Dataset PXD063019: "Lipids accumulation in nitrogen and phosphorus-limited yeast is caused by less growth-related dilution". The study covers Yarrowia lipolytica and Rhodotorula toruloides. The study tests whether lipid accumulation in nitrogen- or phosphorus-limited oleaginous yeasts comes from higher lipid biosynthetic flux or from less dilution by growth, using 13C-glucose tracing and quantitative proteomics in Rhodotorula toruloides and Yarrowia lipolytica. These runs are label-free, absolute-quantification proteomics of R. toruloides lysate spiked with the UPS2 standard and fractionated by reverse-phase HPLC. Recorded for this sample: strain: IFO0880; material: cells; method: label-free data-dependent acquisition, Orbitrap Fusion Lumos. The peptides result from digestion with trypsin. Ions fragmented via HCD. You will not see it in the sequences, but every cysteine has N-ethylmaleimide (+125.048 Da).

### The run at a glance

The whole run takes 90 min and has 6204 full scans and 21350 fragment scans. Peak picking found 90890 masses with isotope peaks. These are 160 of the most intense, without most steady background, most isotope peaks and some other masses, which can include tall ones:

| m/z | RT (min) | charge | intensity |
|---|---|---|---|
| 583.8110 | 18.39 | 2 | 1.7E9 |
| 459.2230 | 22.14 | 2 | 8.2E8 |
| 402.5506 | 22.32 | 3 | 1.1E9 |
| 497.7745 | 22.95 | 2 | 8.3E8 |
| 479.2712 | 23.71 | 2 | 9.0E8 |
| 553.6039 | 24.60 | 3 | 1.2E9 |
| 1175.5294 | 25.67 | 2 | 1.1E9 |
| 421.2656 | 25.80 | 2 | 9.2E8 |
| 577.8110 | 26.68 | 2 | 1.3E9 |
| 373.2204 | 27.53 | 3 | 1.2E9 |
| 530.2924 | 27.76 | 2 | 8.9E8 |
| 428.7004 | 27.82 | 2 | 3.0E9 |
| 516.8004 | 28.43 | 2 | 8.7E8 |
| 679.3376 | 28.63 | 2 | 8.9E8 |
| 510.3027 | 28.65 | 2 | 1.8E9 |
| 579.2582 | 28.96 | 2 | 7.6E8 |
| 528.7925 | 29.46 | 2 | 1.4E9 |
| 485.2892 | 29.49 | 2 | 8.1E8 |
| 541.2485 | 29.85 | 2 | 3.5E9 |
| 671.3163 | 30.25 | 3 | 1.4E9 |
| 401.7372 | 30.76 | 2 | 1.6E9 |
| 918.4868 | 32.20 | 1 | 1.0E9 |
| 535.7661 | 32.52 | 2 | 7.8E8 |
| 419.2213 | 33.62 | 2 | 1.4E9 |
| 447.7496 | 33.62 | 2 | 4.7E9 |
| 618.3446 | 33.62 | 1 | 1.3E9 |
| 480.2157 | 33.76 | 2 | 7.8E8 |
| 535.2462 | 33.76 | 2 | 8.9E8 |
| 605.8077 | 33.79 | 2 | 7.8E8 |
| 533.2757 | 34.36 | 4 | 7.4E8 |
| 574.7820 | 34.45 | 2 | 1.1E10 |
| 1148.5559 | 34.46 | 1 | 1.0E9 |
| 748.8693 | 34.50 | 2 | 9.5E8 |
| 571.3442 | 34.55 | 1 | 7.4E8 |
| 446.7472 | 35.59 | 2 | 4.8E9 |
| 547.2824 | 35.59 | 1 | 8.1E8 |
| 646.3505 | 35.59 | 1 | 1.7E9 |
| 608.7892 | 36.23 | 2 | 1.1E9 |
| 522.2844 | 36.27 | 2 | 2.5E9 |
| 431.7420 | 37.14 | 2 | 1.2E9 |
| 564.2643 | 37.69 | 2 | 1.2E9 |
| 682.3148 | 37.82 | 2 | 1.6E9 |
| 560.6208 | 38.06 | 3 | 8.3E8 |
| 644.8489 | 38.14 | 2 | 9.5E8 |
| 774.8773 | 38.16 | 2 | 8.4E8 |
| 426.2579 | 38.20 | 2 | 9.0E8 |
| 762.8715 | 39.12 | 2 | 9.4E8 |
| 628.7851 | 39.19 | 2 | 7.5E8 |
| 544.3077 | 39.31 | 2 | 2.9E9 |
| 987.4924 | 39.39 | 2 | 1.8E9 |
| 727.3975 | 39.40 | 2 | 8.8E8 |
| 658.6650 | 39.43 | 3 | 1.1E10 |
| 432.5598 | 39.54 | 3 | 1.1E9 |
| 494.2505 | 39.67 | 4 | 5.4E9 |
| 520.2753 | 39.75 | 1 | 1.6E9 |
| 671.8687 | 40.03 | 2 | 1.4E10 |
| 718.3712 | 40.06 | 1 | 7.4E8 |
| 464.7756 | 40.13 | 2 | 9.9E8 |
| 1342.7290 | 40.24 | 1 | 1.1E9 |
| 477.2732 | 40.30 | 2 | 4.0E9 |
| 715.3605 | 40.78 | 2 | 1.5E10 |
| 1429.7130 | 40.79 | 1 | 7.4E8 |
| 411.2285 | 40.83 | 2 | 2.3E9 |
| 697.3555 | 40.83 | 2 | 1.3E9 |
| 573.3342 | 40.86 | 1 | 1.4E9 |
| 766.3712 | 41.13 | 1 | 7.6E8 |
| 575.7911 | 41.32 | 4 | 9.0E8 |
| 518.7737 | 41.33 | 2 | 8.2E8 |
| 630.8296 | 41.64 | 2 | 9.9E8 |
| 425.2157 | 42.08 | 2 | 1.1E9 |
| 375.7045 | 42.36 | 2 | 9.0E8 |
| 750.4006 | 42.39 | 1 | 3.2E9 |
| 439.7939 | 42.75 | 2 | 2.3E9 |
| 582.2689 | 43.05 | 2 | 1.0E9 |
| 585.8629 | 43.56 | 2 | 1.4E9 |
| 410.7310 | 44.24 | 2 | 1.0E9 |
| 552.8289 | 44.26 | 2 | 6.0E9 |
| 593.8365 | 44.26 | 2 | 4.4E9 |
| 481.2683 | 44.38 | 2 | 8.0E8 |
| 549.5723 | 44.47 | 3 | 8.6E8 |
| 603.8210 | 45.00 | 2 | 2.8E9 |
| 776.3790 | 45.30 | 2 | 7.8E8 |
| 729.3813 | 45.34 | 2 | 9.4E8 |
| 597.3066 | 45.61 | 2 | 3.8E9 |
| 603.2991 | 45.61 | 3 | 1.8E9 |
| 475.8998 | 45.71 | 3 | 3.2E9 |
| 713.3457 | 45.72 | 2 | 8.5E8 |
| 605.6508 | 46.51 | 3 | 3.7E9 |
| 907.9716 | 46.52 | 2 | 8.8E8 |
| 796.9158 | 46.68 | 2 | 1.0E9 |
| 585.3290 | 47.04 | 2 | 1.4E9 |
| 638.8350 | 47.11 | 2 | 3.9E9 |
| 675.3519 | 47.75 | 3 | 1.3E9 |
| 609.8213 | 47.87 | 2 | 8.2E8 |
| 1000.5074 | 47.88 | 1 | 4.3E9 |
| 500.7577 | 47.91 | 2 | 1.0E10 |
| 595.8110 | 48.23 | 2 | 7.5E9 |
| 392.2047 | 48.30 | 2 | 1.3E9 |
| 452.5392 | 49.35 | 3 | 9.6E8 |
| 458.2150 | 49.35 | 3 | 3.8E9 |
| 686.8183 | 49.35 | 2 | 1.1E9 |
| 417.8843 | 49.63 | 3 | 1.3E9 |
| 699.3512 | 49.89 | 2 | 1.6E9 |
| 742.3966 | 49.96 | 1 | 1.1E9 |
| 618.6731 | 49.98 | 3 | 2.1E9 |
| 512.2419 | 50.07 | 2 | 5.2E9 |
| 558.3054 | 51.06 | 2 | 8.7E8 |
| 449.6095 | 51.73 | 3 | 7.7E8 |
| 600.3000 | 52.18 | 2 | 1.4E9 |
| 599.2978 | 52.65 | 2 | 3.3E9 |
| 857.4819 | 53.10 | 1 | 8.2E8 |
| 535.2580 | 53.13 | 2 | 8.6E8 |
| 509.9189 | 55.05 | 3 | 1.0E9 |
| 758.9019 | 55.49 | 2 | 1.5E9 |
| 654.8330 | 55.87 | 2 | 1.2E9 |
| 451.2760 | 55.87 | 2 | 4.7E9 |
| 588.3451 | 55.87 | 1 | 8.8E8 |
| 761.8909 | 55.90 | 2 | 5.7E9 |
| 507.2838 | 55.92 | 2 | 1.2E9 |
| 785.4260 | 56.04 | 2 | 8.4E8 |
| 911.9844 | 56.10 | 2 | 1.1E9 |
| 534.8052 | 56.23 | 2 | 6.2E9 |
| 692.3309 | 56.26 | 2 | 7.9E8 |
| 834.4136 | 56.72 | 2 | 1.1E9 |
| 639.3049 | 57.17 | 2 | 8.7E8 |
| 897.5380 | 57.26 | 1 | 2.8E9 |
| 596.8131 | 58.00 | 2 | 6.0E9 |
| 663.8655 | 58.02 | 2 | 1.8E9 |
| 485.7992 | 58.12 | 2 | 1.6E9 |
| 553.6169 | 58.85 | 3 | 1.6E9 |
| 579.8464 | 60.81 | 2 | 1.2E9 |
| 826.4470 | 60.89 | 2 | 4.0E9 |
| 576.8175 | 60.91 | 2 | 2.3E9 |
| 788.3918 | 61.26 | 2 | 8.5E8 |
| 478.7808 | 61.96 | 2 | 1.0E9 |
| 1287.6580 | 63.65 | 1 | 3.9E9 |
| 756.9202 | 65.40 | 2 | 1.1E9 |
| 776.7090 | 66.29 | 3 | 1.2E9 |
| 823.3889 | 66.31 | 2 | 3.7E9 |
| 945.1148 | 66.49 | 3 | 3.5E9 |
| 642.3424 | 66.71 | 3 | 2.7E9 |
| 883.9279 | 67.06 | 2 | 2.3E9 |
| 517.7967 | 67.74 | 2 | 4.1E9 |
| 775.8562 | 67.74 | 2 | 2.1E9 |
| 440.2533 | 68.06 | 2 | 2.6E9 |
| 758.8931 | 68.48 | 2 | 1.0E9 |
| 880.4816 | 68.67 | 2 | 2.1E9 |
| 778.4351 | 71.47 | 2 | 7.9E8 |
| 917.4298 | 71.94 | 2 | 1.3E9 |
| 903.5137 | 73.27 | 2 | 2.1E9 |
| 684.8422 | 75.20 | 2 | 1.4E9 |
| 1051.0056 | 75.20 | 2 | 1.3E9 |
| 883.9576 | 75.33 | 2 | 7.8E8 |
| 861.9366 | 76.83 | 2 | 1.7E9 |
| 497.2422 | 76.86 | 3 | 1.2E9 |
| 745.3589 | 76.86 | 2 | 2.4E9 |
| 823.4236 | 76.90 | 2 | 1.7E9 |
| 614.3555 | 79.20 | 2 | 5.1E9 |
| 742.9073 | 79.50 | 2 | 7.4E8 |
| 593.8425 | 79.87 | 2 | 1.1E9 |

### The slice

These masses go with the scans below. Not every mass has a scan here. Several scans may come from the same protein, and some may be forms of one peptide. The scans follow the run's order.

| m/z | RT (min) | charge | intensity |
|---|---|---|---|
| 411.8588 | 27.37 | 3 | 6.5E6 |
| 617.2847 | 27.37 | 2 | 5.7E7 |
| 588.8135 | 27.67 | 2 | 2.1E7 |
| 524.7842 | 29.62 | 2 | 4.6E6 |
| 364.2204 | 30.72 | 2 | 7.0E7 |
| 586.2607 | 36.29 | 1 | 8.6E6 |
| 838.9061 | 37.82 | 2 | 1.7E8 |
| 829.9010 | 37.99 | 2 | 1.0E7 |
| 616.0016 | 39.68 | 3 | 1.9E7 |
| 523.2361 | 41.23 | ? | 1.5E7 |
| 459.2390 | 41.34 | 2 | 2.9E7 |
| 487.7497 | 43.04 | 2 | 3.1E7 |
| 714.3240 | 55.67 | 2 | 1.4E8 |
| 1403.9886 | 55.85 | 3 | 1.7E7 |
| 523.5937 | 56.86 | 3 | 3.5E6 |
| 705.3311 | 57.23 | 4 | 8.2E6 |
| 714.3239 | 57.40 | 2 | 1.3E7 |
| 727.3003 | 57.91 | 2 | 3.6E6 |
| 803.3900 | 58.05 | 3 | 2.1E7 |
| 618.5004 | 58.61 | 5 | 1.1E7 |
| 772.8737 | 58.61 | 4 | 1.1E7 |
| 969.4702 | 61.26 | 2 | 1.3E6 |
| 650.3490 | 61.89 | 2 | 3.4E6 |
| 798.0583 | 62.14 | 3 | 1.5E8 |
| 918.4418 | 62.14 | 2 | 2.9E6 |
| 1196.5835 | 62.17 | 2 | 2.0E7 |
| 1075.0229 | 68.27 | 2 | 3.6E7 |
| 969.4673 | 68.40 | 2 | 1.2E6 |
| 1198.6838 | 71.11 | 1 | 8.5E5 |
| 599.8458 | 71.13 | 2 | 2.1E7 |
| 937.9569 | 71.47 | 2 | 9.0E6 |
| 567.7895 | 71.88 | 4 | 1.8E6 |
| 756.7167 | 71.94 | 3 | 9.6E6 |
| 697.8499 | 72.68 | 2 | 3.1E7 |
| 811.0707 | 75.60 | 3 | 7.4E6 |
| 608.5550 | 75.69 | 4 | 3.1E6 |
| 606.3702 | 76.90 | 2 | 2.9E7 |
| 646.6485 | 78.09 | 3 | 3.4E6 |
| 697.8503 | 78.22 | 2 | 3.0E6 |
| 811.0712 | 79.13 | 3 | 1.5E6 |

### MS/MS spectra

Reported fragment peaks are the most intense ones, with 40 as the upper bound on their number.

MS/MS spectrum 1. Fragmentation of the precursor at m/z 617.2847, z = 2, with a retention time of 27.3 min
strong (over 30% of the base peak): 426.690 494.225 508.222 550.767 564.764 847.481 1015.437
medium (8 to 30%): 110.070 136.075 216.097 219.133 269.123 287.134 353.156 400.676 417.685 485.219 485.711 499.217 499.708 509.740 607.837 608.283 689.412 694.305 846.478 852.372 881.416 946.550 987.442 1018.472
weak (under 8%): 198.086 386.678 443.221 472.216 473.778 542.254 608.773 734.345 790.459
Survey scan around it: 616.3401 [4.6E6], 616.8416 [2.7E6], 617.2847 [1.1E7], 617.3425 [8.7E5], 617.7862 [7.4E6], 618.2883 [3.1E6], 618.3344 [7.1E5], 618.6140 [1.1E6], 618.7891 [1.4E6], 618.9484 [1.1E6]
Top hit: TNHFGHTGYIS (confidence 0.99)
Peak labels:
508.222	b9²⁺
1015.437	b9
426.690	b8²⁺
564.764	b10²⁺
353.156	b3
509.740	y9²⁺
499.217	b9-H2O²⁺
219.133	y2
417.685	b8-H2O²⁺
852.372	b8
136.075	imm. Y
499.708	b9-NH3²⁺
1018.472	y9
881.416	y8
216.097	b2
608.283	p-H2O²⁺
694.305	b6
110.070	imm. H
987.442	a9
608.773	p-NH3²⁺
734.345	y7
198.086	b2-H2O

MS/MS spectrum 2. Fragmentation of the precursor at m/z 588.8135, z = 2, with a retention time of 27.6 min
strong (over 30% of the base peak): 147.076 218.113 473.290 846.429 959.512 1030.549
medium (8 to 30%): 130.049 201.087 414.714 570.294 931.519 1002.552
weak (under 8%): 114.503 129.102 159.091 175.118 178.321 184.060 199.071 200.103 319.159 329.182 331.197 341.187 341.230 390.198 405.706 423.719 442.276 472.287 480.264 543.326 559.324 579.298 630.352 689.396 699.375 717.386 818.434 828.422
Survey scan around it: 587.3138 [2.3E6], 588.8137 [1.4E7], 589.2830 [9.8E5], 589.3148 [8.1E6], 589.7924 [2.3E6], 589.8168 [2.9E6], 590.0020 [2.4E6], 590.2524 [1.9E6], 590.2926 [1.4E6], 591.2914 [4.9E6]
Top hit: RAITTSSEIAQ (confidence 0.99)
Peak labels:
846.429	b8
1030.549	b10
959.512	b9
147.076	y1
218.113	y2
130.049	y1-NH3
1002.552	a10
931.519	a9
201.087	y2-NH3
414.714	b8-H2O²⁺
717.386	b7
630.352	b6
818.434	a8
423.719	b8²⁺
699.375	b7-H2O
331.197	y3
200.103	y2-H2O
543.326	b5
480.264	b9²⁺
442.276	b4
341.230	b3
689.396	a7
828.422	b8-H2O

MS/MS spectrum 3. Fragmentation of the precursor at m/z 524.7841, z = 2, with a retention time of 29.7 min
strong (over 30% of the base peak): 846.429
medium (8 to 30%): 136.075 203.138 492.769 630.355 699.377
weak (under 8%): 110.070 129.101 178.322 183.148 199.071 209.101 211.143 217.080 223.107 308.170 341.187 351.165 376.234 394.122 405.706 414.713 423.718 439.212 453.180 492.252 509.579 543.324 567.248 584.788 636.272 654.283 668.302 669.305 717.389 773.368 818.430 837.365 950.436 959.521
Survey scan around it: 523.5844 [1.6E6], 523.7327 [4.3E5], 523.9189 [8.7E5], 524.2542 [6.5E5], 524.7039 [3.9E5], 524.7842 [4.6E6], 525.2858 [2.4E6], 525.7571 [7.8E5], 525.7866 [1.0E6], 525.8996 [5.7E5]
Compared with scan 2, this peptide measures about 128.06 Da lighter. Recurring here: that scan's b5, b6, b7, b8, b8²⁺ and b9. Moved by the same mass: that scan's y3 to 203.138 (y2 here).
Top hit: RAITTSSEIA (confidence 0.99)
Peak labels:
846.429	b8
203.138	y2
699.377	b7-H2O
630.355	b6
414.713	b8-H2O²⁺
717.389	b7
199.071	int(SE-H2O)
818.430	a8
959.521	b9
423.718	b8²⁺
543.324	b5
217.080	int(SE)

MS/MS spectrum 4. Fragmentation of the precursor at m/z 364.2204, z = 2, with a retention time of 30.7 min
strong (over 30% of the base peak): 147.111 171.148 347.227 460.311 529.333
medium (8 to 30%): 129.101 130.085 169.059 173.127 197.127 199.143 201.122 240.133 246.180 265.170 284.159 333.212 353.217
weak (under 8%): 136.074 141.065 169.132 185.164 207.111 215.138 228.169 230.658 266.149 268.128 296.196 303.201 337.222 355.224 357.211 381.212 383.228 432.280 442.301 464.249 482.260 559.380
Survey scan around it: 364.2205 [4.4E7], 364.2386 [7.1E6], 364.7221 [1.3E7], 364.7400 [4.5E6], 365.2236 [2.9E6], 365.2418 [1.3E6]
Top hit: (-18.01)-EGVITVK (confidence 0.75); alternatively another sequence or form (confidence 0.25)
Peak labels:
347.227	y3
147.111	y1
460.311	y4
246.180	y2
173.127	int(TV-CO)
130.085	y1-NH3
129.101	y1-H2O
240.133	a3
353.217	a4
197.127	int(IT-H2O)
169.059	b2
201.122	int(TV)
464.249	b5-H2O
442.301	y4-H2O
215.138	int(IT)
268.128	b3
559.380	y5
228.169	y2-H2O
482.260	b5
141.065	a2
230.658	y4²⁺
381.212	b4

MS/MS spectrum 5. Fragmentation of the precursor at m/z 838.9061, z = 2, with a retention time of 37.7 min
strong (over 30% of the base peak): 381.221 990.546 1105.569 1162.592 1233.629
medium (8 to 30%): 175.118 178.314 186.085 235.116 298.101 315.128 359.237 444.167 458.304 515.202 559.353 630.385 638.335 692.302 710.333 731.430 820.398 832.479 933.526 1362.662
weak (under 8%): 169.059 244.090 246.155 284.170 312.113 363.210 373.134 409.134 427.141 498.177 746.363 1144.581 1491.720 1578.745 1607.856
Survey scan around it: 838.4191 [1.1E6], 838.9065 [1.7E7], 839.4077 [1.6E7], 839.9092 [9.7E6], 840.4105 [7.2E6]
Top hit: ANEEAGDGTTTATVLAR (confidence 0.99)
Peak labels:
1162.592	y12
1233.629	y13
990.546	y10
1105.569	y11
832.479	y8
1362.662	y14
186.085	b2
315.128	b3
731.430	y7
359.237	y3
933.526	y9
559.353	y5
444.167	b4
630.385	y6
458.304	y4
515.202	b5
298.101	b3-NH3
175.118	y1
1491.720	y15
373.134	int(NEE)
244.090	int(NE)
1144.581	y12-H2O
169.059	b2-NH3
427.141	b4-NH3
746.363	y15²⁺
246.155	y2
498.177	b5-NH3

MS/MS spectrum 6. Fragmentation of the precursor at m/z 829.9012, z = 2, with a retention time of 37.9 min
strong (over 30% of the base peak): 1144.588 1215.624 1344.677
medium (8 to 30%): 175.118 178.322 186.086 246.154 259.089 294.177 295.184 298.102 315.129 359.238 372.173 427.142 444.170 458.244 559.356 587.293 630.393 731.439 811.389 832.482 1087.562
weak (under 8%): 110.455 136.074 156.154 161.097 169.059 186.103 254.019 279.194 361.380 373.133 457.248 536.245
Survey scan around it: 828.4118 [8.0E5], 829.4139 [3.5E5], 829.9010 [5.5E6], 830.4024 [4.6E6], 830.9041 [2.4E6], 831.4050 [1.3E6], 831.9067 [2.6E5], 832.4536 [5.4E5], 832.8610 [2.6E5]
Top hit: ANEEAGDGT(-18.01)TTATVLAR (confidence 0.50); alternatively ANEEAGD(-18.01)GTTTATVLAR (confidence 0.40); alternatively another sequence or form (confidence 0.10)
Too few site-determining ions to place the modification firmly.
Peak labels (first sequence):
1144.588	y12
1215.624	y13
1344.677	y14
559.356	y5
731.439	y7
186.086	b2
832.482	y8
630.393	y6
1087.562	y11
359.238	y3
315.129	b3
246.154	y2
444.170	b4
259.089	int(EE)
427.142	b4-NH3
298.102	b3-NH3
175.118	y1
169.059	b2-NH3
373.133	int(NEE)

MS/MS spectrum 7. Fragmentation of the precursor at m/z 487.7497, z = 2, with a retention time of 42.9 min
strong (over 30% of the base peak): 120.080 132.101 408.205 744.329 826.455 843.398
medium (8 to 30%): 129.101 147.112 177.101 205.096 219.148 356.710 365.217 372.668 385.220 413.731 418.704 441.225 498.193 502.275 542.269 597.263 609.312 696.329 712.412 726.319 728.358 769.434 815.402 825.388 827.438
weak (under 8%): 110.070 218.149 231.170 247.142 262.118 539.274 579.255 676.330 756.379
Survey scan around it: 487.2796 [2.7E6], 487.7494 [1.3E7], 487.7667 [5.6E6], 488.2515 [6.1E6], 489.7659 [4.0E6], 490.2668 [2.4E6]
Top hit: FVGHTSDVL (confidence 0.99)
Peak labels:
744.329	b7
120.080	imm. F
843.398	b8
132.101	y1
219.148	a2
372.668	b7²⁺
825.388	b8-H2O
827.438	y8
726.319	b7-H2O
815.402	a8
728.358	y7
542.269	b5
441.225	b4
231.170	y2
110.070	imm. H
247.142	b2

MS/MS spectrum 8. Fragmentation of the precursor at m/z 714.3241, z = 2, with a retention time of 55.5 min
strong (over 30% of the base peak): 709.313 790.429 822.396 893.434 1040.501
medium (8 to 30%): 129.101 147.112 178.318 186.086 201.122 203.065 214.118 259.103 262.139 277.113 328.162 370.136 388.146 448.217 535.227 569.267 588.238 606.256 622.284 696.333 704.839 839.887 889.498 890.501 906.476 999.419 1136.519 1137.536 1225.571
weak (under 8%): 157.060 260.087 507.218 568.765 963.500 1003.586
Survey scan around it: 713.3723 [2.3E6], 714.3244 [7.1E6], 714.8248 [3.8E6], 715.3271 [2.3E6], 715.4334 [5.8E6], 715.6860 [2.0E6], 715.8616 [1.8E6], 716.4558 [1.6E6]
Top hit: SDGQFALSSSWDK (confidence 0.99)
Peak labels:
1040.501	y9
893.434	y8
822.396	y7
709.313	y6
388.146	b4
622.284	y5
203.065	b2
1225.571	y11
186.086	int(GQ)
129.101	y1-H2O
448.217	y3
147.112	y1
262.139	y2
201.122	int(LS)
370.136	b4-H2O
606.256	b6
588.238	b6-H2O
260.087	b3

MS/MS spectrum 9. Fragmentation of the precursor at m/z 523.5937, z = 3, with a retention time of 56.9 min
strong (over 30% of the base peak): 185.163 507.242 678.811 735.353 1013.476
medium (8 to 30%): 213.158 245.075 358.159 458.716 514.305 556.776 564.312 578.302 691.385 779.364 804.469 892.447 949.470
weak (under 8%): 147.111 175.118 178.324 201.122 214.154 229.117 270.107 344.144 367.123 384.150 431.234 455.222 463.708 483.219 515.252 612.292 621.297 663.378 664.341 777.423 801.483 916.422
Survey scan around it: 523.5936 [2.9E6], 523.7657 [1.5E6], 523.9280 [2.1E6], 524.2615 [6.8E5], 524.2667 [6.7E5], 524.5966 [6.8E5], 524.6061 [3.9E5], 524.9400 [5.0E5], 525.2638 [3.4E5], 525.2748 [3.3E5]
Top hit: VLDEVPHDNLFDR (confidence 0.99)
Peak labels:
507.242	y8²⁺
678.811	y11²⁺
1013.476	y8
185.163	a2
735.353	y12²⁺
245.075	int(DE)
458.716	y7²⁺
213.158	b2
556.776	y9²⁺
779.364	y6
358.159	int(LDE)
916.422	y7
621.297	y10²⁺
612.292	y10-H2O²⁺
229.117	int(LD)
175.118	y1
664.341	y5
201.122	int(LD-CO)
344.144	int(DEV)

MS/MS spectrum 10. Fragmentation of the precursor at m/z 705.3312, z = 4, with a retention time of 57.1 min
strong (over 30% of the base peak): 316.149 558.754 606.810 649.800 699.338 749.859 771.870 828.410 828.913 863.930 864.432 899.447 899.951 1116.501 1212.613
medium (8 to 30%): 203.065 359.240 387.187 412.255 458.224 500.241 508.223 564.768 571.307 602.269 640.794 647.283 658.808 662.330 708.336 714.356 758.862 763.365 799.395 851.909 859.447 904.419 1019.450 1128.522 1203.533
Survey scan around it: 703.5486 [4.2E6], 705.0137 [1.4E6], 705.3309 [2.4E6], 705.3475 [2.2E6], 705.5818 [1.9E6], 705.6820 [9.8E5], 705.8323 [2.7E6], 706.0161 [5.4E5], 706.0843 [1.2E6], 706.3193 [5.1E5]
Top hit: TNHFGHTGYISTVTVSPDGSLCASGGK (confidence 0.90)
Peak labels:
749.859	b14-H2O²⁺
558.754	y11²⁺
1116.501	y11
699.338	b13-H2O²⁺
649.800	b12-H2O²⁺
602.269	y12²⁺
758.862	b14²⁺
1203.533	y12
1019.450	y10
904.419	y9
799.395	b15-H2O²⁺
647.283	y6
658.808	b12²⁺
564.768	b10²⁺
1128.522	b10
851.909	b16²⁺
508.223	b9²⁺
708.336	b13²⁺

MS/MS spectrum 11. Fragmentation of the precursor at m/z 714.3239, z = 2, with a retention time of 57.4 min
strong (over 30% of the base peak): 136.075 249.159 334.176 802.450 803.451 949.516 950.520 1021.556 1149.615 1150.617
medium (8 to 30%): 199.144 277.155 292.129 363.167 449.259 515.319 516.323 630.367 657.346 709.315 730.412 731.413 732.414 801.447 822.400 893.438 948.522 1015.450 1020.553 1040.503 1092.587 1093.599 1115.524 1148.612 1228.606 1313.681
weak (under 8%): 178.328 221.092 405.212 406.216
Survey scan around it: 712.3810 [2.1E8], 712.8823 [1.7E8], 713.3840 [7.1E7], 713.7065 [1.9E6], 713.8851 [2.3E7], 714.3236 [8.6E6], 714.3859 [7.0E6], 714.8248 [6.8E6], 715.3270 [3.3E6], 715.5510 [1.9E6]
Same precursor as scan 8, but 2 min later. Shared peaks include that scan's y6, y7, y8 and y9.
Top hit: SDGQFALSSSWDK (confidence 0.90)
Peak labels:
893.438	y8
1040.503	y9
709.315	y6
822.400	y7

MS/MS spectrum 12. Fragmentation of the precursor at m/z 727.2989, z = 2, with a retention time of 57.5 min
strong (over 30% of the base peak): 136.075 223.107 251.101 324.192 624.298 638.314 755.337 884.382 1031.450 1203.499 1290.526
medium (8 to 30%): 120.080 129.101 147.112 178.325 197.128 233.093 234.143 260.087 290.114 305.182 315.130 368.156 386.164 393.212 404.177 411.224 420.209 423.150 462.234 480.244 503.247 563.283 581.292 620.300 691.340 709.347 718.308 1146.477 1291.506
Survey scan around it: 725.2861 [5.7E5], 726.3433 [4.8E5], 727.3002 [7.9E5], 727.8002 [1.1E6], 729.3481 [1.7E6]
Top hit: YSGDFEMGFDASK (confidence 0.99)
Peak labels:
136.075	imm. Y
1203.499	y11
755.337	y7
884.382	y8
223.107	a2
624.298	y6
1290.526	y12
1031.450	y9
251.101	b2
1146.477	y10
423.150	b4
234.143	y2
120.080	imm. F
420.209	y4
147.112	y1
290.114	b3-H2O
305.182	y3
233.093	b2-H2O
129.101	y1-H2O
260.087	int(SGD)

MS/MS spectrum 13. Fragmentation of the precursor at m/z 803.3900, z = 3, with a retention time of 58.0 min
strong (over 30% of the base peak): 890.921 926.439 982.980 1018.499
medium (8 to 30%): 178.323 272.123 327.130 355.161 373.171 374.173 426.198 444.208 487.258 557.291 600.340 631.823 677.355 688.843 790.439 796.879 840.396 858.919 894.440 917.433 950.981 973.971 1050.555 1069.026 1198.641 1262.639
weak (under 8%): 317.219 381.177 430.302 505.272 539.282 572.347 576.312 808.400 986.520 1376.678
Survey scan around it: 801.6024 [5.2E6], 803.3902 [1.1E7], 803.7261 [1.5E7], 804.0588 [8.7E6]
Top hit: GDVTAIATSSENPDM(+15.99)ILTASRDK (confidence 0.99)
Peak labels:
926.439	y17²⁺
890.921	y16²⁺
982.980	y18²⁺
1018.499	y19²⁺
894.440	y17-CH4SO²⁺
426.198	b5-H2O
1262.639	y11
840.396	y15²⁺
950.981	y18-CH4SO²⁺
796.879	y14²⁺
487.258	y4-H2O
444.208	b5
688.843	y12²⁺
677.355	y6
917.433	y17-H2O²⁺
1069.026	y20²⁺
858.919	y16-CH4SO²⁺
557.291	b6
790.439	y7
631.823	y11²⁺
355.161	b4-H2O
1198.641	y11-CH4SO
1050.555	y9
373.171	b4
327.130	int(NPD)
272.123	b3
973.971	y18-H2O²⁺
505.272	y4
539.282	b6-H2O
808.400	y15-CH4SO²⁺
1376.678	y12
576.312	y5

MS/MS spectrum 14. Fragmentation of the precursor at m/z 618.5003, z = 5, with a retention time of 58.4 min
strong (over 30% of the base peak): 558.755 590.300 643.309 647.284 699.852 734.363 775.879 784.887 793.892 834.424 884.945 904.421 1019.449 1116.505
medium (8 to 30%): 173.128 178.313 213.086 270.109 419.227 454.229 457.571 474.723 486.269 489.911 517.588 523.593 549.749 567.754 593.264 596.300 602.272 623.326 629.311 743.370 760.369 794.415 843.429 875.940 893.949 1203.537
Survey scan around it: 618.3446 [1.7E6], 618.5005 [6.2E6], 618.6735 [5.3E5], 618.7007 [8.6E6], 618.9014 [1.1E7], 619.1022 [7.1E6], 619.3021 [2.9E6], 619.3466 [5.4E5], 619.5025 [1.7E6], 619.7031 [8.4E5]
Relative to scan 10, this peptide measures about 270.17 Da heavier. The peaks in common include scan 10's y6, y9, y10, y11, y11²⁺, y12 and y12²⁺. Shifted by that mass, divided by the ion's charge: scan 10's b9²⁺ to 643.309 (b11²⁺ here), b10²⁺ to 699.852 (b12²⁺ here), b12²⁺ to 793.892 (b14²⁺ here), b13²⁺ to 843.429 (b15²⁺ here), b14²⁺ to 893.949 (b16²⁺ here).
Top hit: LRTN(+0.98)HFGHTGYISTVTVSPDGSLCASGGK (confidence 0.95)
Peak labels:
558.755	y11²⁺
884.945	b16-H2O²⁺
647.284	y6
1116.505	y11
784.887	b14-H2O²⁺
643.309	b11²⁺
699.852	b12²⁺
834.424	b15-H2O²⁺
1019.449	y10
734.363	b13-H2O²⁺
793.892	b14²⁺
904.421	y9
760.369	y7
743.370	b13²⁺
596.300	b16³⁺
602.272	y12²⁺
843.429	b15²⁺
1203.537	y12
486.269	b4
549.749	y11-H2O²⁺
419.227	y5
213.086	int(PD)
623.326	b5
893.949	b16²⁺
593.264	y12-H2O²⁺
270.109	int(PDG)

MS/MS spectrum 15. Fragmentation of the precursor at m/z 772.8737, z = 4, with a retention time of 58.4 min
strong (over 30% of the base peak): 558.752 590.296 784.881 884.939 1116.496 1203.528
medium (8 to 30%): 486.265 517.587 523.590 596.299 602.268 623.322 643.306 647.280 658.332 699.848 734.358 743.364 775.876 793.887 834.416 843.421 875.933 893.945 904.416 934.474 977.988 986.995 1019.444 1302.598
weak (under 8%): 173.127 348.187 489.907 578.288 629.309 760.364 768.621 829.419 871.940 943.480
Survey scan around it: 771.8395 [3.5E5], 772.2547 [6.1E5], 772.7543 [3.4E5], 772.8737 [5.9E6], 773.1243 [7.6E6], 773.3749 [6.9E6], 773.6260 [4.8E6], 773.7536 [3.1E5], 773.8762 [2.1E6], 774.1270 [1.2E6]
The same neutral mass as scan 14, in a different charge state and at about the same time. The peaks in common include that scan's y6, y7, y9, y10, y11, y11²⁺, y12 and y12²⁺.
Top hit: LRTN(+0.98)HFGHTGYISTVTVSPDGSLCASGGK (confidence 0.95)
Peak labels:
1116.496	y11
884.939	b16-H2O²⁺
558.752	y11²⁺
1203.528	y12
784.881	b14-H2O²⁺
602.268	y12²⁺
793.887	b14²⁺
699.848	b12²⁺
1019.444	y10
904.416	y9
834.416	b15-H2O²⁺
893.945	b16²⁺
486.265	b4
643.306	b11²⁺
596.299	b16³⁺
934.474	b17-H2O²⁺
843.421	b15²⁺
734.358	b13-H2O²⁺
743.364	b13²⁺
986.995	b18²⁺
647.280	y6
658.332	b18³⁺
977.988	b18-H2O²⁺
1302.598	y13
623.322	b5
760.364	y7
943.480	b17²⁺
348.187	y4
768.621	p-NH3⁴⁺

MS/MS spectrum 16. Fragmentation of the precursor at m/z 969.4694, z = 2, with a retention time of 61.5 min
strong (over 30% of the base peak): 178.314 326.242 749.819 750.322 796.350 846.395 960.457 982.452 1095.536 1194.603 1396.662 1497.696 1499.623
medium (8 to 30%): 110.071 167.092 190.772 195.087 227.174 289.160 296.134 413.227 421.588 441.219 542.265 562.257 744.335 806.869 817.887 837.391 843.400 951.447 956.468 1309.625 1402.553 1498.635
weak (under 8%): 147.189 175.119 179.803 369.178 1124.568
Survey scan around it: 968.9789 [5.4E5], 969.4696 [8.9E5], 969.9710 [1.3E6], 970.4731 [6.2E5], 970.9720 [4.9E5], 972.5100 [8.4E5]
Compared with scan 7, this peptide measures about 963.44 Da heavier. Shared peaks include scan 7's b4, b5, b7 and b8. Shifted by that mass: that scan's y1 to 1095.536 (y10 here), y2 to 1194.603 (y11 here).
Top hit: FVGHTSDVLSVSFSADNR (confidence 0.99)
Peak labels:
960.457	p-H2O²⁺
1396.662	y13
1497.696	y14
982.452	y9
1095.536	y10
796.350	y7
846.395	y16²⁺
1194.603	y11
289.160	y2
413.227	a4
843.400	b8
817.887	y15²⁺
1309.625	y12
542.265	b5
837.391	y16-H2O²⁺
956.468	b9
441.219	b4
167.092	int(GH-CO)
744.335	b7
562.257	y5
195.087	int(GH)
296.134	int(GHT)
110.071	imm. H
1124.568	b11-H2O
175.119	y1

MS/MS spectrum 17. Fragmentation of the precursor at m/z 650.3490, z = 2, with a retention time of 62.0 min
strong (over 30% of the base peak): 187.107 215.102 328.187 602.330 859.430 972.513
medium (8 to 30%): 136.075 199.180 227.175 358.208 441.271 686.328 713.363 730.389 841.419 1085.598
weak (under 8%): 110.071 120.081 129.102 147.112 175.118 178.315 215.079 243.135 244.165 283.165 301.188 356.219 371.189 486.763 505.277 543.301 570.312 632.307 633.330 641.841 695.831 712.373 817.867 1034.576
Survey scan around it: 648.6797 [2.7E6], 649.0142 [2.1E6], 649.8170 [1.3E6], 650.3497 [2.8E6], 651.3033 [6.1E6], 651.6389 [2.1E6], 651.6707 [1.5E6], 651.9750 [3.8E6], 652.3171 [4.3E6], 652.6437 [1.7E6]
Top hit: N(+0.98)VIIEQPFGGPK (confidence 0.98)
Peak labels:
859.430	y8
972.513	y9
602.330	y6
215.102	b2
328.187	b3
187.107	a2
1085.598	y10
730.389	y7
199.180	int(II-CO)
713.363	y7-NH3
227.175	int(II)
841.419	y8-H2O
358.208	y4
441.271	b4
543.301	y10²⁺
641.841	p-NH3²⁺
243.135	int(IE)
356.219	int(IIE)
301.188	y3
147.112	y1
244.165	y2
505.277	y5
486.763	y9²⁺
120.081	imm. F
129.102	y1-H2O
570.312	b5

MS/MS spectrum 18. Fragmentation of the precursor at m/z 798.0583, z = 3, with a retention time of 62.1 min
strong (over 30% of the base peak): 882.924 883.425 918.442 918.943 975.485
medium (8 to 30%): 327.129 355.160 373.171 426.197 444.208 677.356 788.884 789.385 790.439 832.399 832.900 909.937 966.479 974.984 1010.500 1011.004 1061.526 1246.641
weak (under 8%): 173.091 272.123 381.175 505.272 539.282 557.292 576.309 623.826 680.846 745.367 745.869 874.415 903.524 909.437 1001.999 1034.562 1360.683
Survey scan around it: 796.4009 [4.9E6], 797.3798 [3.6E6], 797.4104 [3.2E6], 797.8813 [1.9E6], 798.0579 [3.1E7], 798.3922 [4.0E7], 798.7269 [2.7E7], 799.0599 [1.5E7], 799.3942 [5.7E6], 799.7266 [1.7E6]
Against scan 13, this peptide measures about 16.00 Da lighter. Shared peaks include that scan's b3, b4, b5, b6, y4, y5, y6 and y7. Shifted by that mass, divided by the ion's charge: scan 13's y9 to 1034.562, y11 to 1246.641, y11²⁺ to 623.826, y12 to 1360.683, y12²⁺ to 680.846.
Top hit: GDVTAIATSSENPDMILTASRDK (confidence 0.99)
Peak labels:
918.943	y17²⁺ 13C
883.425	y16²⁺ 13C
918.442	y17²⁺
882.924	y16²⁺
832.900	y15²⁺ 13C
974.984	y18²⁺
1246.641	y11
426.197	b5-H2O
444.208	b5
789.385	y14²⁺ 13C
832.399	y15²⁺
909.937	y17-NH3²⁺
790.439	y7
677.356	y6
788.884	y14²⁺
966.479	y18-NH3²⁺
1010.500	y19²⁺
373.171	b4
327.129	int(NPD)
355.160	b4-H2O
557.292	b6
1034.562	y9
909.437	y17-H2O²⁺
680.846	y12²⁺
623.826	y11²⁺
903.524	y8
1360.683	y12
874.415	y16-NH3²⁺
576.309	y5
272.123	b3
173.091	int(TA)
745.869	y13²⁺ 13C
505.272	y4
745.367	y13²⁺
539.282	b6-H2O

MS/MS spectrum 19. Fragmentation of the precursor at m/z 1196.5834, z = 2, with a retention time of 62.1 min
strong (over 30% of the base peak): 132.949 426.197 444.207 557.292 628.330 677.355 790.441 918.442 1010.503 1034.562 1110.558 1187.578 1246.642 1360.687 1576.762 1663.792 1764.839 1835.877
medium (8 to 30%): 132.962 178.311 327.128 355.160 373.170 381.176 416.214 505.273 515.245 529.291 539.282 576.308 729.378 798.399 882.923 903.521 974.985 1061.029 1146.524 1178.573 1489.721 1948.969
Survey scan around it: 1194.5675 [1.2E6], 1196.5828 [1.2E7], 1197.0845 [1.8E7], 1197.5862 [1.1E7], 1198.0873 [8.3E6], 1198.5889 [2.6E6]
The same neutral mass as scan 18, at another charge and at about the same time. The peaks in common include that scan's y8, y9, y11, y12, y16²⁺, y17²⁺, y18²⁺ and y19²⁺.
Top hit: GDVTAIATSSENPDMILTASRDK (confidence 0.99)
Peak labels:
1246.642	y11
1187.578	p-H2O²⁺
1835.877	y17
1764.839	y16
1110.558	y21²⁺
444.207	b5
1360.687	y12
426.197	b5-H2O
1663.792	y15
1034.562	y9
790.441	y7
1576.762	y14
557.292	b6
677.355	y6
918.442	y17²⁺
628.330	b7
1010.503	y19²⁺
1061.029	y20²⁺
974.985	y18²⁺
1489.721	y13
903.521	y8
576.308	y5
505.273	y4
539.282	b6-H2O
882.923	y16²⁺
729.378	b8
1146.524	b12
798.399	b9-H2O
1948.969	y18
355.160	b4-H2O
373.170	b4
327.128	int(NPD)
416.214	a5

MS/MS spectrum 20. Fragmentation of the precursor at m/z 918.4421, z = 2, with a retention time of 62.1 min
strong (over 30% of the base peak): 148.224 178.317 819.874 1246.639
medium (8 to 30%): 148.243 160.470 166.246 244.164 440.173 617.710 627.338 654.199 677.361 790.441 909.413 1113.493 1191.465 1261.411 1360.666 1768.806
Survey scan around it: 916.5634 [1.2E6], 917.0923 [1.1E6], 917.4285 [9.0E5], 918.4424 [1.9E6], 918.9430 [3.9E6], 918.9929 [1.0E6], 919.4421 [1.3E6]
Against scan 19, this peptide measures about 556.28 Da lighter. The two peak together, so the shorter may have broken off the longer in the ion source. Recurring here: that scan's y6, y7, y11 and y12.
Top hit: ATSSENPDMILTASRDK (confidence 0.90)
Peak labels:
1246.639	y11
790.441	y7
1360.666	y12
677.361	y6

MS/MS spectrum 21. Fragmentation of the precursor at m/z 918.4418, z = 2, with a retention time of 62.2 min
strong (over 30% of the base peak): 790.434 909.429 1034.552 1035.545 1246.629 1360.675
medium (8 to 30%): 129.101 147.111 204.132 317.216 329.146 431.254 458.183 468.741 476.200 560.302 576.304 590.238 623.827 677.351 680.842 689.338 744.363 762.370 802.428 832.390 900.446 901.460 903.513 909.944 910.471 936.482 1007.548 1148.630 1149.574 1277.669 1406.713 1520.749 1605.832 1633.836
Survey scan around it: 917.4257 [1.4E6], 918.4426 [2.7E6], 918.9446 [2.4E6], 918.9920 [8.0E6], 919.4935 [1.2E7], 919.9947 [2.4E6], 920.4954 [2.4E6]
The same precursor as scan 20 and at about the same time. The peaks in common include scan 20's y6, y7, y11 and y12.
Top hit: ATSSENPDMILTASRDK (confidence 0.99)
Peak labels:
1246.629	y11
1360.675	y12
909.429	p-H2O²⁺
790.434	y7
1034.552	y9
677.351	y6
832.390	y15²⁺
590.238	b6
903.513	y8
458.183	b5-H2O
680.842	y12²⁺
576.304	y5
147.111	y1
623.827	y11²⁺
1149.574	y10
129.101	y1-H2O
476.200	b5
329.146	b4-H2O

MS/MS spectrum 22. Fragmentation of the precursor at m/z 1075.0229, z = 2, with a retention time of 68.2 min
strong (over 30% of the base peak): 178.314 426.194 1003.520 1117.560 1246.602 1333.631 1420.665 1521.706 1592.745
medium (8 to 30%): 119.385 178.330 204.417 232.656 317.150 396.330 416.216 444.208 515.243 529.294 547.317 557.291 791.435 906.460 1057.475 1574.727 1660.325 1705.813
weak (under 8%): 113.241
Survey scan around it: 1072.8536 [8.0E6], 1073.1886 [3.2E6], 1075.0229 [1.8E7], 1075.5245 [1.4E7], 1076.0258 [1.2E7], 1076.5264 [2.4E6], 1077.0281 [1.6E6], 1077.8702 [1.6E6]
Relative to scan 19, this peptide measures about 243.12 Da lighter. The peaks in common include scan 19's b5 and b6. Moved by the same mass: that scan's y7 to 547.317 (y5 here), y9 to 791.435 (y7 here), y11 to 1003.520 (y9 here), y12 to 1117.560 (y10 here), y13 to 1246.602 (y11 here).
Top hit: GDVTAIATSSENPDMILTASR (confidence 0.99)
Peak labels:
1592.745	y15
1521.706	y14
1420.665	y13
1333.631	y12
1003.520	y9
1117.560	y10
1246.602	y11
426.194	b5-H2O
547.317	y5
444.208	b5
1705.813	y16
557.291	b6
791.435	y7
1574.727	y15-H2O
529.294	a6
416.216	y4-H2O
906.460	y8

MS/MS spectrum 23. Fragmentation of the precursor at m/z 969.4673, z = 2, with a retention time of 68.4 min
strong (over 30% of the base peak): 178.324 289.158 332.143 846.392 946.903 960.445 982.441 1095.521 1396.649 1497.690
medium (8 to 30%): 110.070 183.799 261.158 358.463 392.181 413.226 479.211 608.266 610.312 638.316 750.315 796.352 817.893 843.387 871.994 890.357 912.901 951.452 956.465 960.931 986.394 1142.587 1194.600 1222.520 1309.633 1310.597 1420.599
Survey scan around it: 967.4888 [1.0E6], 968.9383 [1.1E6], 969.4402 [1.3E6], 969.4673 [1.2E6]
Same precursor as scan 16, but 7 min later. The peaks in common include scan 16's y9, y10, y11, y12, y13, y14, y15²⁺ and y16²⁺.
Top hit: FVGHTSDVLSVSFSADNR (confidence 0.99)
Peak labels:
960.445	p-H2O²⁺
1396.649	y13
846.392	y16²⁺
1497.690	y14
289.158	y2
982.441	y9
1095.521	y10
1194.600	y11
796.352	y7
960.931	p-NH3²⁺
1309.633	y12
843.387	b8
817.893	y15²⁺
956.465	b9
1142.587	b11
110.070	imm. H

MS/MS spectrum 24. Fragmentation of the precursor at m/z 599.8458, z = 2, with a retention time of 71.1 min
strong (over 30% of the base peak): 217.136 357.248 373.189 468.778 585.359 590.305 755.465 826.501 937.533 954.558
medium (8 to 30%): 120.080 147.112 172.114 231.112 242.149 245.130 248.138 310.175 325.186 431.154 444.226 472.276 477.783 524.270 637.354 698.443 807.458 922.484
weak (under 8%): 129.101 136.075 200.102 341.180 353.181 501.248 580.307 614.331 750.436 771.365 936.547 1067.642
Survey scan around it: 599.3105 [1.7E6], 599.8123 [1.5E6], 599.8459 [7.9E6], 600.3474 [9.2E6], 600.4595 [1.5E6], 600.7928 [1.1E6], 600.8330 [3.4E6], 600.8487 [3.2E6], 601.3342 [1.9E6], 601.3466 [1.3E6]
Top hit: MIQAGILDPLK (confidence 0.99)
Peak labels:
217.136	a2
826.501	y8
954.558	y9
755.465	y7
357.248	y3
468.778	y9-H2O²⁺
937.533	y9-NH3
585.359	y5
373.189	b3
245.130	b2
472.276	y4
147.112	y1
477.783	y9²⁺
698.443	y6
444.226	b4
242.149	int(IQ)
1067.642	y10
936.547	y9-H2O
200.102	int(QA)
129.101	y1-H2O
501.248	b5
614.331	b6

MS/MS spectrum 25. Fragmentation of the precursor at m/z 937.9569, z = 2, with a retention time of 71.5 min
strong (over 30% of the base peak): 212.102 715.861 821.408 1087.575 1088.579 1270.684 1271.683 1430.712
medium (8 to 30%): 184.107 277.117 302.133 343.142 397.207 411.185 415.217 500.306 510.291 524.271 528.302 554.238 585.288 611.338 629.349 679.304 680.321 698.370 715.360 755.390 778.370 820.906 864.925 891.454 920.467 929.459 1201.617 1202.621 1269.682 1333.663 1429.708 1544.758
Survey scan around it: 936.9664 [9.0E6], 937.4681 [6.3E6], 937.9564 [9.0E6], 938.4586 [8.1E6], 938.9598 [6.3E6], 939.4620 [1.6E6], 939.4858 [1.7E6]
Top hit: FSPNPMNPVIVSAGW(+15.99)DK (confidence 0.35); alternatively another sequence or form (confidence 0.65)
Peak labels:
1087.575	y10
679.304	y6
1429.708	y13
778.370	y7
1201.617	y11
715.360	y13²⁺
820.906	y15²⁺
891.454	y8

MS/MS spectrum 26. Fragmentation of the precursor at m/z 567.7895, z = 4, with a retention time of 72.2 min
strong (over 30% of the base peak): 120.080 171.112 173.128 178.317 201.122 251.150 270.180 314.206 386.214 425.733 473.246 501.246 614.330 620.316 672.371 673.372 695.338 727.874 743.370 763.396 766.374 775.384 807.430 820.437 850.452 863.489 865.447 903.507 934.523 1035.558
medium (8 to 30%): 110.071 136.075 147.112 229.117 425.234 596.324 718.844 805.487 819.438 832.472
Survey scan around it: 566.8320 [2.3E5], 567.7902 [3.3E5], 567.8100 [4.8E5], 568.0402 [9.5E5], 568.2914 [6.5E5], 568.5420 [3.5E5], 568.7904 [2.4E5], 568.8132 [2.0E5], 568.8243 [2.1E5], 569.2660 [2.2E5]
Top hit: HLYSLEAGDEIHALVFSPNR (confidence 0.99)
Peak labels:
763.396	y14²⁺
766.374	b14-H2O²⁺
727.874	y13²⁺
201.122	int(SL)
120.080	imm. F
173.128	int(SL-CO)
473.246	y4
743.370	b6
501.246	b4
620.316	y5
251.150	b2
614.330	b5
386.214	y3
903.507	y8
775.384	b14²⁺
110.071	imm. H
136.075	imm. Y
718.844	b13²⁺
596.324	b5-H2O
832.472	y7

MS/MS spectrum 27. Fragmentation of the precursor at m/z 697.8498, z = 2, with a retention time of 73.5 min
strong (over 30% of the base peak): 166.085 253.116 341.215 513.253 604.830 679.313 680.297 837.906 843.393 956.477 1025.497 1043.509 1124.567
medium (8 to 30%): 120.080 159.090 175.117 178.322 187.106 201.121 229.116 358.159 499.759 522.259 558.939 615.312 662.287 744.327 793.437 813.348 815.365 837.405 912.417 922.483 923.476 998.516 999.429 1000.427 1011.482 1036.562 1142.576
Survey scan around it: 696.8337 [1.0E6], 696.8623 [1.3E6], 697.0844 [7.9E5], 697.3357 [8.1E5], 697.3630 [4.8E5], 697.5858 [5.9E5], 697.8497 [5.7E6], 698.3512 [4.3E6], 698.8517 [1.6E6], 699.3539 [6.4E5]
Relative to scan 23, the neutral mass is about 543.24 Da lighter. The peaks in common include that scan's b8, b9 and b11. Shifted by that mass: that scan's y7 to 253.116 (y2 here).
Top hit: FVGHTSDVLSVSF (confidence 0.99)
Peak labels:
1025.497	b10-H2O
253.116	y2
956.477	b9
843.393	b8
1043.509	b10
513.253	b10-H2O²⁺
1124.567	b11-H2O
166.085	y1
1142.576	b11
201.121	int(LS)
120.080	imm. F
615.312	b12²⁺
187.106	int(SV)
522.259	b10²⁺
744.327	b7

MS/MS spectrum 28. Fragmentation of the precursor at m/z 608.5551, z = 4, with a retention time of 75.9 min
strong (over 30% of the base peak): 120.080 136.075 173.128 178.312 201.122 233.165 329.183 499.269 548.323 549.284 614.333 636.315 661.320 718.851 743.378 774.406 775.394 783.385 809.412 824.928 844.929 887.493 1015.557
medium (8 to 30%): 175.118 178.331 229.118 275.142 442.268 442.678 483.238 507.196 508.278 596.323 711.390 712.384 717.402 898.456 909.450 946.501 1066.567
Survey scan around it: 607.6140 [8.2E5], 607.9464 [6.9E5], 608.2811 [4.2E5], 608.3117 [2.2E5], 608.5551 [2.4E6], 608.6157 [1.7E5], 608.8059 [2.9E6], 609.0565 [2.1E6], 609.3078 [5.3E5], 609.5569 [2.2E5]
Against scan 26, this peptide measures about 163.06 Da heavier. The peaks in common include scan 26's b5, b6, b13²⁺ and b14²⁺. Moved by the same mass, divided by the ion's charge: scan 26's y3 to 549.284 (y4 here), y4 to 636.315 (y5 here), y5 to 783.385 (y6 here), y8 to 1066.567 (y9 here), y13²⁺ to 809.412 (y14²⁺ here).
Top hit: HLYSLEAGDEIHALVFSPNRY (confidence 0.90)
Peak labels:
775.394	b14²⁺
824.928	b15²⁺
549.284	y4
120.080	imm. F
136.075	imm. Y
844.929	y15²⁺
809.412	y14²⁺
718.851	b13²⁺
783.385	y6
636.315	y5
743.378	b6
614.333	b5
909.450	y16²⁺
596.323	b5-H2O
898.456	b16²⁺
483.238	b4-H2O
275.142	y4²⁺
1066.567	y9

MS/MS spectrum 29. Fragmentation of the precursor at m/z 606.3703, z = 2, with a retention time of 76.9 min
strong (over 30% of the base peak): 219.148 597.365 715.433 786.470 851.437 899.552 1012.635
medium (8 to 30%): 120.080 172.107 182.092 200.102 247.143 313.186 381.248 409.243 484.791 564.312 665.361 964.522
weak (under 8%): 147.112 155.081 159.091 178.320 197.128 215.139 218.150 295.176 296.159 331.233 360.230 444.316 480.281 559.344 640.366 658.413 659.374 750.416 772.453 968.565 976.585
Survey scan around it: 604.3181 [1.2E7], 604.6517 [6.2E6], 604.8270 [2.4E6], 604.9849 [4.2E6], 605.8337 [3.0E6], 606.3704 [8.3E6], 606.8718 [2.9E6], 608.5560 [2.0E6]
Top hit: QALLAGVDILAK (confidence 0.99)
Peak labels:
597.365	p-H2O²⁺
786.470	y8
715.433	y7
899.552	y9
1012.635	y10
313.186	b3
200.102	b2
409.243	b4-NH3
182.092	b2-H2O
172.107	a2
444.316	y4
296.159	b3-NH3
218.150	y2
750.416	b8-H2O
480.281	b5-NH3
559.344	y5
658.413	y6
147.112	y1
295.176	b3-H2O
331.233	y3
976.585	b10-H2O
Likely also present: FVIWTAGAFAK, charge 2, m/z 605.83; its peaks: b2 247.143, b3 360.230, y6 564.312, y7 665.361, y8 851.437, y9 964.522

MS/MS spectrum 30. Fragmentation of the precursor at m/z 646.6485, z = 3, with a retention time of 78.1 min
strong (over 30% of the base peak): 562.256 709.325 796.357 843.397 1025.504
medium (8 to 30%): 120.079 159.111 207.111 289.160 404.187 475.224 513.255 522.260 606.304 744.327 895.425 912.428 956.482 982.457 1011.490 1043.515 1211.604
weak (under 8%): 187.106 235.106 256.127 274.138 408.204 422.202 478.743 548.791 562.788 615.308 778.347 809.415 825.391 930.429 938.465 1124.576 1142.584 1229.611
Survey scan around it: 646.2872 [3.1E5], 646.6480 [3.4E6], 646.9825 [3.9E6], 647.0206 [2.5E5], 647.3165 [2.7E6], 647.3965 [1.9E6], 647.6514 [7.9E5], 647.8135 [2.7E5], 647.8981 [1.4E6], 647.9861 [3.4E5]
Same neutral mass as scan 16, in a different charge state, but 17 min later. Recurring here: that scan's b7, b8, b9, y2, y5, y7 and y9.
Top hit: FVGHTSDVLSVSFSADNR (confidence 0.99)
Peak labels:
796.357	y7
562.256	y5
709.325	y6
1025.504	b10-H2O
843.397	b8
956.482	b9
982.457	y9
289.160	y2
513.255	b10-H2O²⁺
1043.515	b10
475.224	y4
120.079	imm. F
895.425	y8
522.260	b10²⁺
1211.604	b12-H2O
744.327	b7
404.187	y3
207.111	int(SF-CO)
606.304	b12-H2O²⁺
159.111	int(SV-CO)
187.106	int(SV)
478.743	b9²⁺
778.347	y7-H2O
256.127	int(SVS-H2O)
825.391	b16²⁺
562.788	b11-H2O²⁺
1124.576	b11-H2O
615.308	b12²⁺
1142.584	b11
235.106	int(SF)
274.138	int(SVS)
422.202	b8²⁺
1229.611	b12
938.465	b9-H2O

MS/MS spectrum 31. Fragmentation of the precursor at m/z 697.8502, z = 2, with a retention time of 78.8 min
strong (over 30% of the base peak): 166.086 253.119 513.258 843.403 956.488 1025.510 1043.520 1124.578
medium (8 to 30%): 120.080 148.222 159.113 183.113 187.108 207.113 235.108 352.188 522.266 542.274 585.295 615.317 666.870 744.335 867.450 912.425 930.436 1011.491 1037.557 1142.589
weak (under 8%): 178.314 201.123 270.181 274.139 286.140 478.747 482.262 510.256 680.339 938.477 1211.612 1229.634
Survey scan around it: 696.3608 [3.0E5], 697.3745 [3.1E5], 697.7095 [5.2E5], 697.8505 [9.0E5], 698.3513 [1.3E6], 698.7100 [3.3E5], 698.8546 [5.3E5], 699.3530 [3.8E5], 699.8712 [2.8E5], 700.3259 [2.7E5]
Same precursor as scan 27, but 5 min later. Shared peaks include scan 27's b8, b9, b10, b10²⁺, b11, b12²⁺, y1 and y2.
Top hit: FVGHTSDVLSVSF (confidence 0.99)
Peak labels:
253.119	y2
1025.510	b10-H2O
956.488	b9
1043.520	b10
1124.578	b11-H2O
843.403	b8
513.258	b10-H2O²⁺
166.086	y1
1142.589	b11
120.080	imm. F
187.108	int(SV)
615.317	b12²⁺
744.335	b7
522.266	b10²⁺
159.113	int(SV-CO)
352.188	y3
235.108	y2-H2O
542.274	b5
183.113	int(LS-H2O)
938.477	b9-H2O
1211.612	b12-H2O
478.747	b9²⁺
201.123	int(LS)
274.139	int(SVS)

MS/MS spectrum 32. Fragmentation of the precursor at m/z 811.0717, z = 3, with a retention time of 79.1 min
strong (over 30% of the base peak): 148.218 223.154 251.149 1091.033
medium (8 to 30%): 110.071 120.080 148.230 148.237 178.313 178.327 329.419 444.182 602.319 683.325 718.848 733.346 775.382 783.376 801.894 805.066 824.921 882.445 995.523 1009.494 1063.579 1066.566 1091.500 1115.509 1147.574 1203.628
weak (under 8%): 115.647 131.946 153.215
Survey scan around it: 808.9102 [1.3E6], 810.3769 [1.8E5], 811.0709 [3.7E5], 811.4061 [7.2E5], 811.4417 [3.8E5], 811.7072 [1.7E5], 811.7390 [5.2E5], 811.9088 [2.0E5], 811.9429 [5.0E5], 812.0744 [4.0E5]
Same neutral mass as scan 28, at another charge, but 3 min later. The peaks in common include that scan's b13²⁺, b14²⁺, b15²⁺, y6 and y9.
Top hit: HLYSLEAGDEIHALVFSPNRY (confidence 0.90)
Peak labels:
1091.033	y19²⁺
251.149	b2
223.154	a2
995.523	y8
783.376	y6
110.071	imm. H
1009.494	y18²⁺
718.848	b13²⁺
1066.566	y9
882.445	y7
1147.574	y20²⁺
775.382	b14²⁺
1115.509	b10
602.319	y10²⁺
683.325	b12²⁺
1203.628	y10
824.921	b15²⁺
805.066	p-H2O³⁺
120.080	imm. F

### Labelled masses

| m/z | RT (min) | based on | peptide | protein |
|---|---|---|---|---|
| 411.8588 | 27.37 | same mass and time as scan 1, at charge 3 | TNHFGHTGYIS | Putative CPC2 protein (A0A2T0A1B8) |
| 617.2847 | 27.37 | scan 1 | TNHFGHTGYIS | Putative CPC2 protein (A0A2T0A1B8) |
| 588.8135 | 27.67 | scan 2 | RAITTSSEIAQ | Chaperonin Cpn60/TCP-1 family (A0A511KHJ6) |
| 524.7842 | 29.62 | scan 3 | RAITTSSEIA | Chaperonin Cpn60/TCP-1 family (A0A511KHJ6) |
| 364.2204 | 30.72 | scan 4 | (-18.01)-EGVITVK (uncertain) | Chaperonin Cpn60/TCP-1 family (A0A511KHJ6), if the peptide is right |
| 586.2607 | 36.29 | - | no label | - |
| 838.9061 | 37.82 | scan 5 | ANEEAGDGTTTATVLAR | Chaperonin Cpn60/TCP-1 family (A0A511KHJ6) |
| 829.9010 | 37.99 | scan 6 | ANEEAGDGT(-18.01)TTATVLAR (site uncertain) | Chaperonin Cpn60/TCP-1 family (A0A511KHJ6) |
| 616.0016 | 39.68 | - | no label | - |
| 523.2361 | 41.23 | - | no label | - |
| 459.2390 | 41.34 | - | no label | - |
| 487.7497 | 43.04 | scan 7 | FVGHTSDVL | Putative CPC2 protein (A0A2T0A1B8) |
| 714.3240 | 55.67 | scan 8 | SDGQFALSSSWDK | Putative CPC2 protein (A0A2T0A1B8) |
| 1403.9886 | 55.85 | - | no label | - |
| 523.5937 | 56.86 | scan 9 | VLDEVPHDNLFDR | Chaperonin Cpn60/TCP-1 family (A0A511KHJ6) |
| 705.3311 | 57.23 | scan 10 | TNHFGHTGYISTVTVSPDGSLCASGGK | Putative CPC2 protein (A0A2T0A1B8) |
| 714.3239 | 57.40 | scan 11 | SDGQFALSSSWDK | Putative CPC2 protein (A0A2T0A1B8) |
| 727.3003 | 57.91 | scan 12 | YSGDFEMGFDASK | Chaperonin Cpn60/TCP-1 family (A0A511KHJ6) |
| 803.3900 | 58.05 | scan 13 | GDVTAIATSSENPDM(+15.99)ILTASRDK | Putative CPC2 protein (A0A2T0A1B8) |
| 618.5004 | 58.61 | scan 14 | LRTN(+0.98)HFGHTGYISTVTVSPDGSLCASGGK | Putative CPC2 protein (A0A2T0A1B8) |
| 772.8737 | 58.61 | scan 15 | LRTN(+0.98)HFGHTGYISTVTVSPDGSLCASGGK | Putative CPC2 protein (A0A2T0A1B8) |
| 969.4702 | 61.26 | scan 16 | FVGHTSDVLSVSFSADNR | Putative CPC2 protein (A0A2T0A1B8) |
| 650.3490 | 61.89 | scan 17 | N(+0.98)VIIEQPFGGPK | Chaperonin Cpn60/TCP-1 family (A0A511KHJ6) |
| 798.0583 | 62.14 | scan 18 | GDVTAIATSSENPDMILTASRDK | Putative CPC2 protein (A0A2T0A1B8) |
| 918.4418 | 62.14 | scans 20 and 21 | ATSSENPDMILTASRDK | Putative CPC2 protein (A0A2T0A1B8) |
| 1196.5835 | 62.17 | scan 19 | GDVTAIATSSENPDMILTASRDK | Putative CPC2 protein (A0A2T0A1B8) |
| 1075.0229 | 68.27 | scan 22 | GDVTAIATSSENPDMILTASR | Putative CPC2 protein (A0A2T0A1B8) |
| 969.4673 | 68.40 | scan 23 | FVGHTSDVLSVSFSADNR | Putative CPC2 protein (A0A2T0A1B8) |
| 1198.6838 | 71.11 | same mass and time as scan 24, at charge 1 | MIQAGILDPLK | Chaperonin Cpn60/TCP-1 family (A0A511KHJ6) |
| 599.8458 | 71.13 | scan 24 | MIQAGILDPLK | Chaperonin Cpn60/TCP-1 family (A0A511KHJ6) |
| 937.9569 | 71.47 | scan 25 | FSPNPMNPVIVSAGW(+15.99)DK (only a guess) | Putative CPC2 protein (A0A2T0A1B8), if the peptide is right |
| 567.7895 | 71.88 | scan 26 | HLYSLEAGDEIHALVFSPNR | Putative CPC2 protein (A0A2T0A1B8) |
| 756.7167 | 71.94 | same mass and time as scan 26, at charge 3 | HLYSLEAGDEIHALVFSPNR | Putative CPC2 protein (A0A2T0A1B8) |
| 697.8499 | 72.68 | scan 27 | FVGHTSDVLSVSF | Putative CPC2 protein (A0A2T0A1B8) |
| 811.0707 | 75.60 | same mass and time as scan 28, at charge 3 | HLYSLEAGDEIHALVFSPNRY | Putative CPC2 protein (A0A2T0A1B8) |
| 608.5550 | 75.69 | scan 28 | HLYSLEAGDEIHALVFSPNRY | Putative CPC2 protein (A0A2T0A1B8) |
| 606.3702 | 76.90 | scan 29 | QALLAGVDILAK | Chaperonin Cpn60/TCP-1 family (A0A511KHJ6) |
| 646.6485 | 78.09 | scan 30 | FVGHTSDVLSVSFSADNR | Putative CPC2 protein (A0A2T0A1B8) |
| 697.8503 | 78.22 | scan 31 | FVGHTSDVLSVSF | Putative CPC2 protein (A0A2T0A1B8) |
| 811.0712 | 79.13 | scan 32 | HLYSLEAGDEIHALVFSPNRY | Putative CPC2 protein (A0A2T0A1B8) |

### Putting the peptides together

- Scans 1, 7, 8, 10, 11, 13, 14, 15, 16, 18, 19, 20, 21, 22, 23, 26, 27, 28, 30, 31 and 32: 12 peptides of Putative CPC2 protein (AAT19DRAFT_9909, A0A2T0A1B8). These scans cover residues 16-38, 73-85, 101-118, 184-212 and 226-246 of its 313 residues. Scan 25 may belong here too.
- Scans 2, 3, 5, 6, 9, 12, 17, 24 and 29: 8 peptides of Chaperonin Cpn60/TCP-1 family (Rt10032_c09g3868, A0A511KHJ6). These scans cover residues 68-79, 91-102, 135-151, 190-200, 480-492, 529-541 and 547-557 of its 607 residues. Scan 4 may belong here too.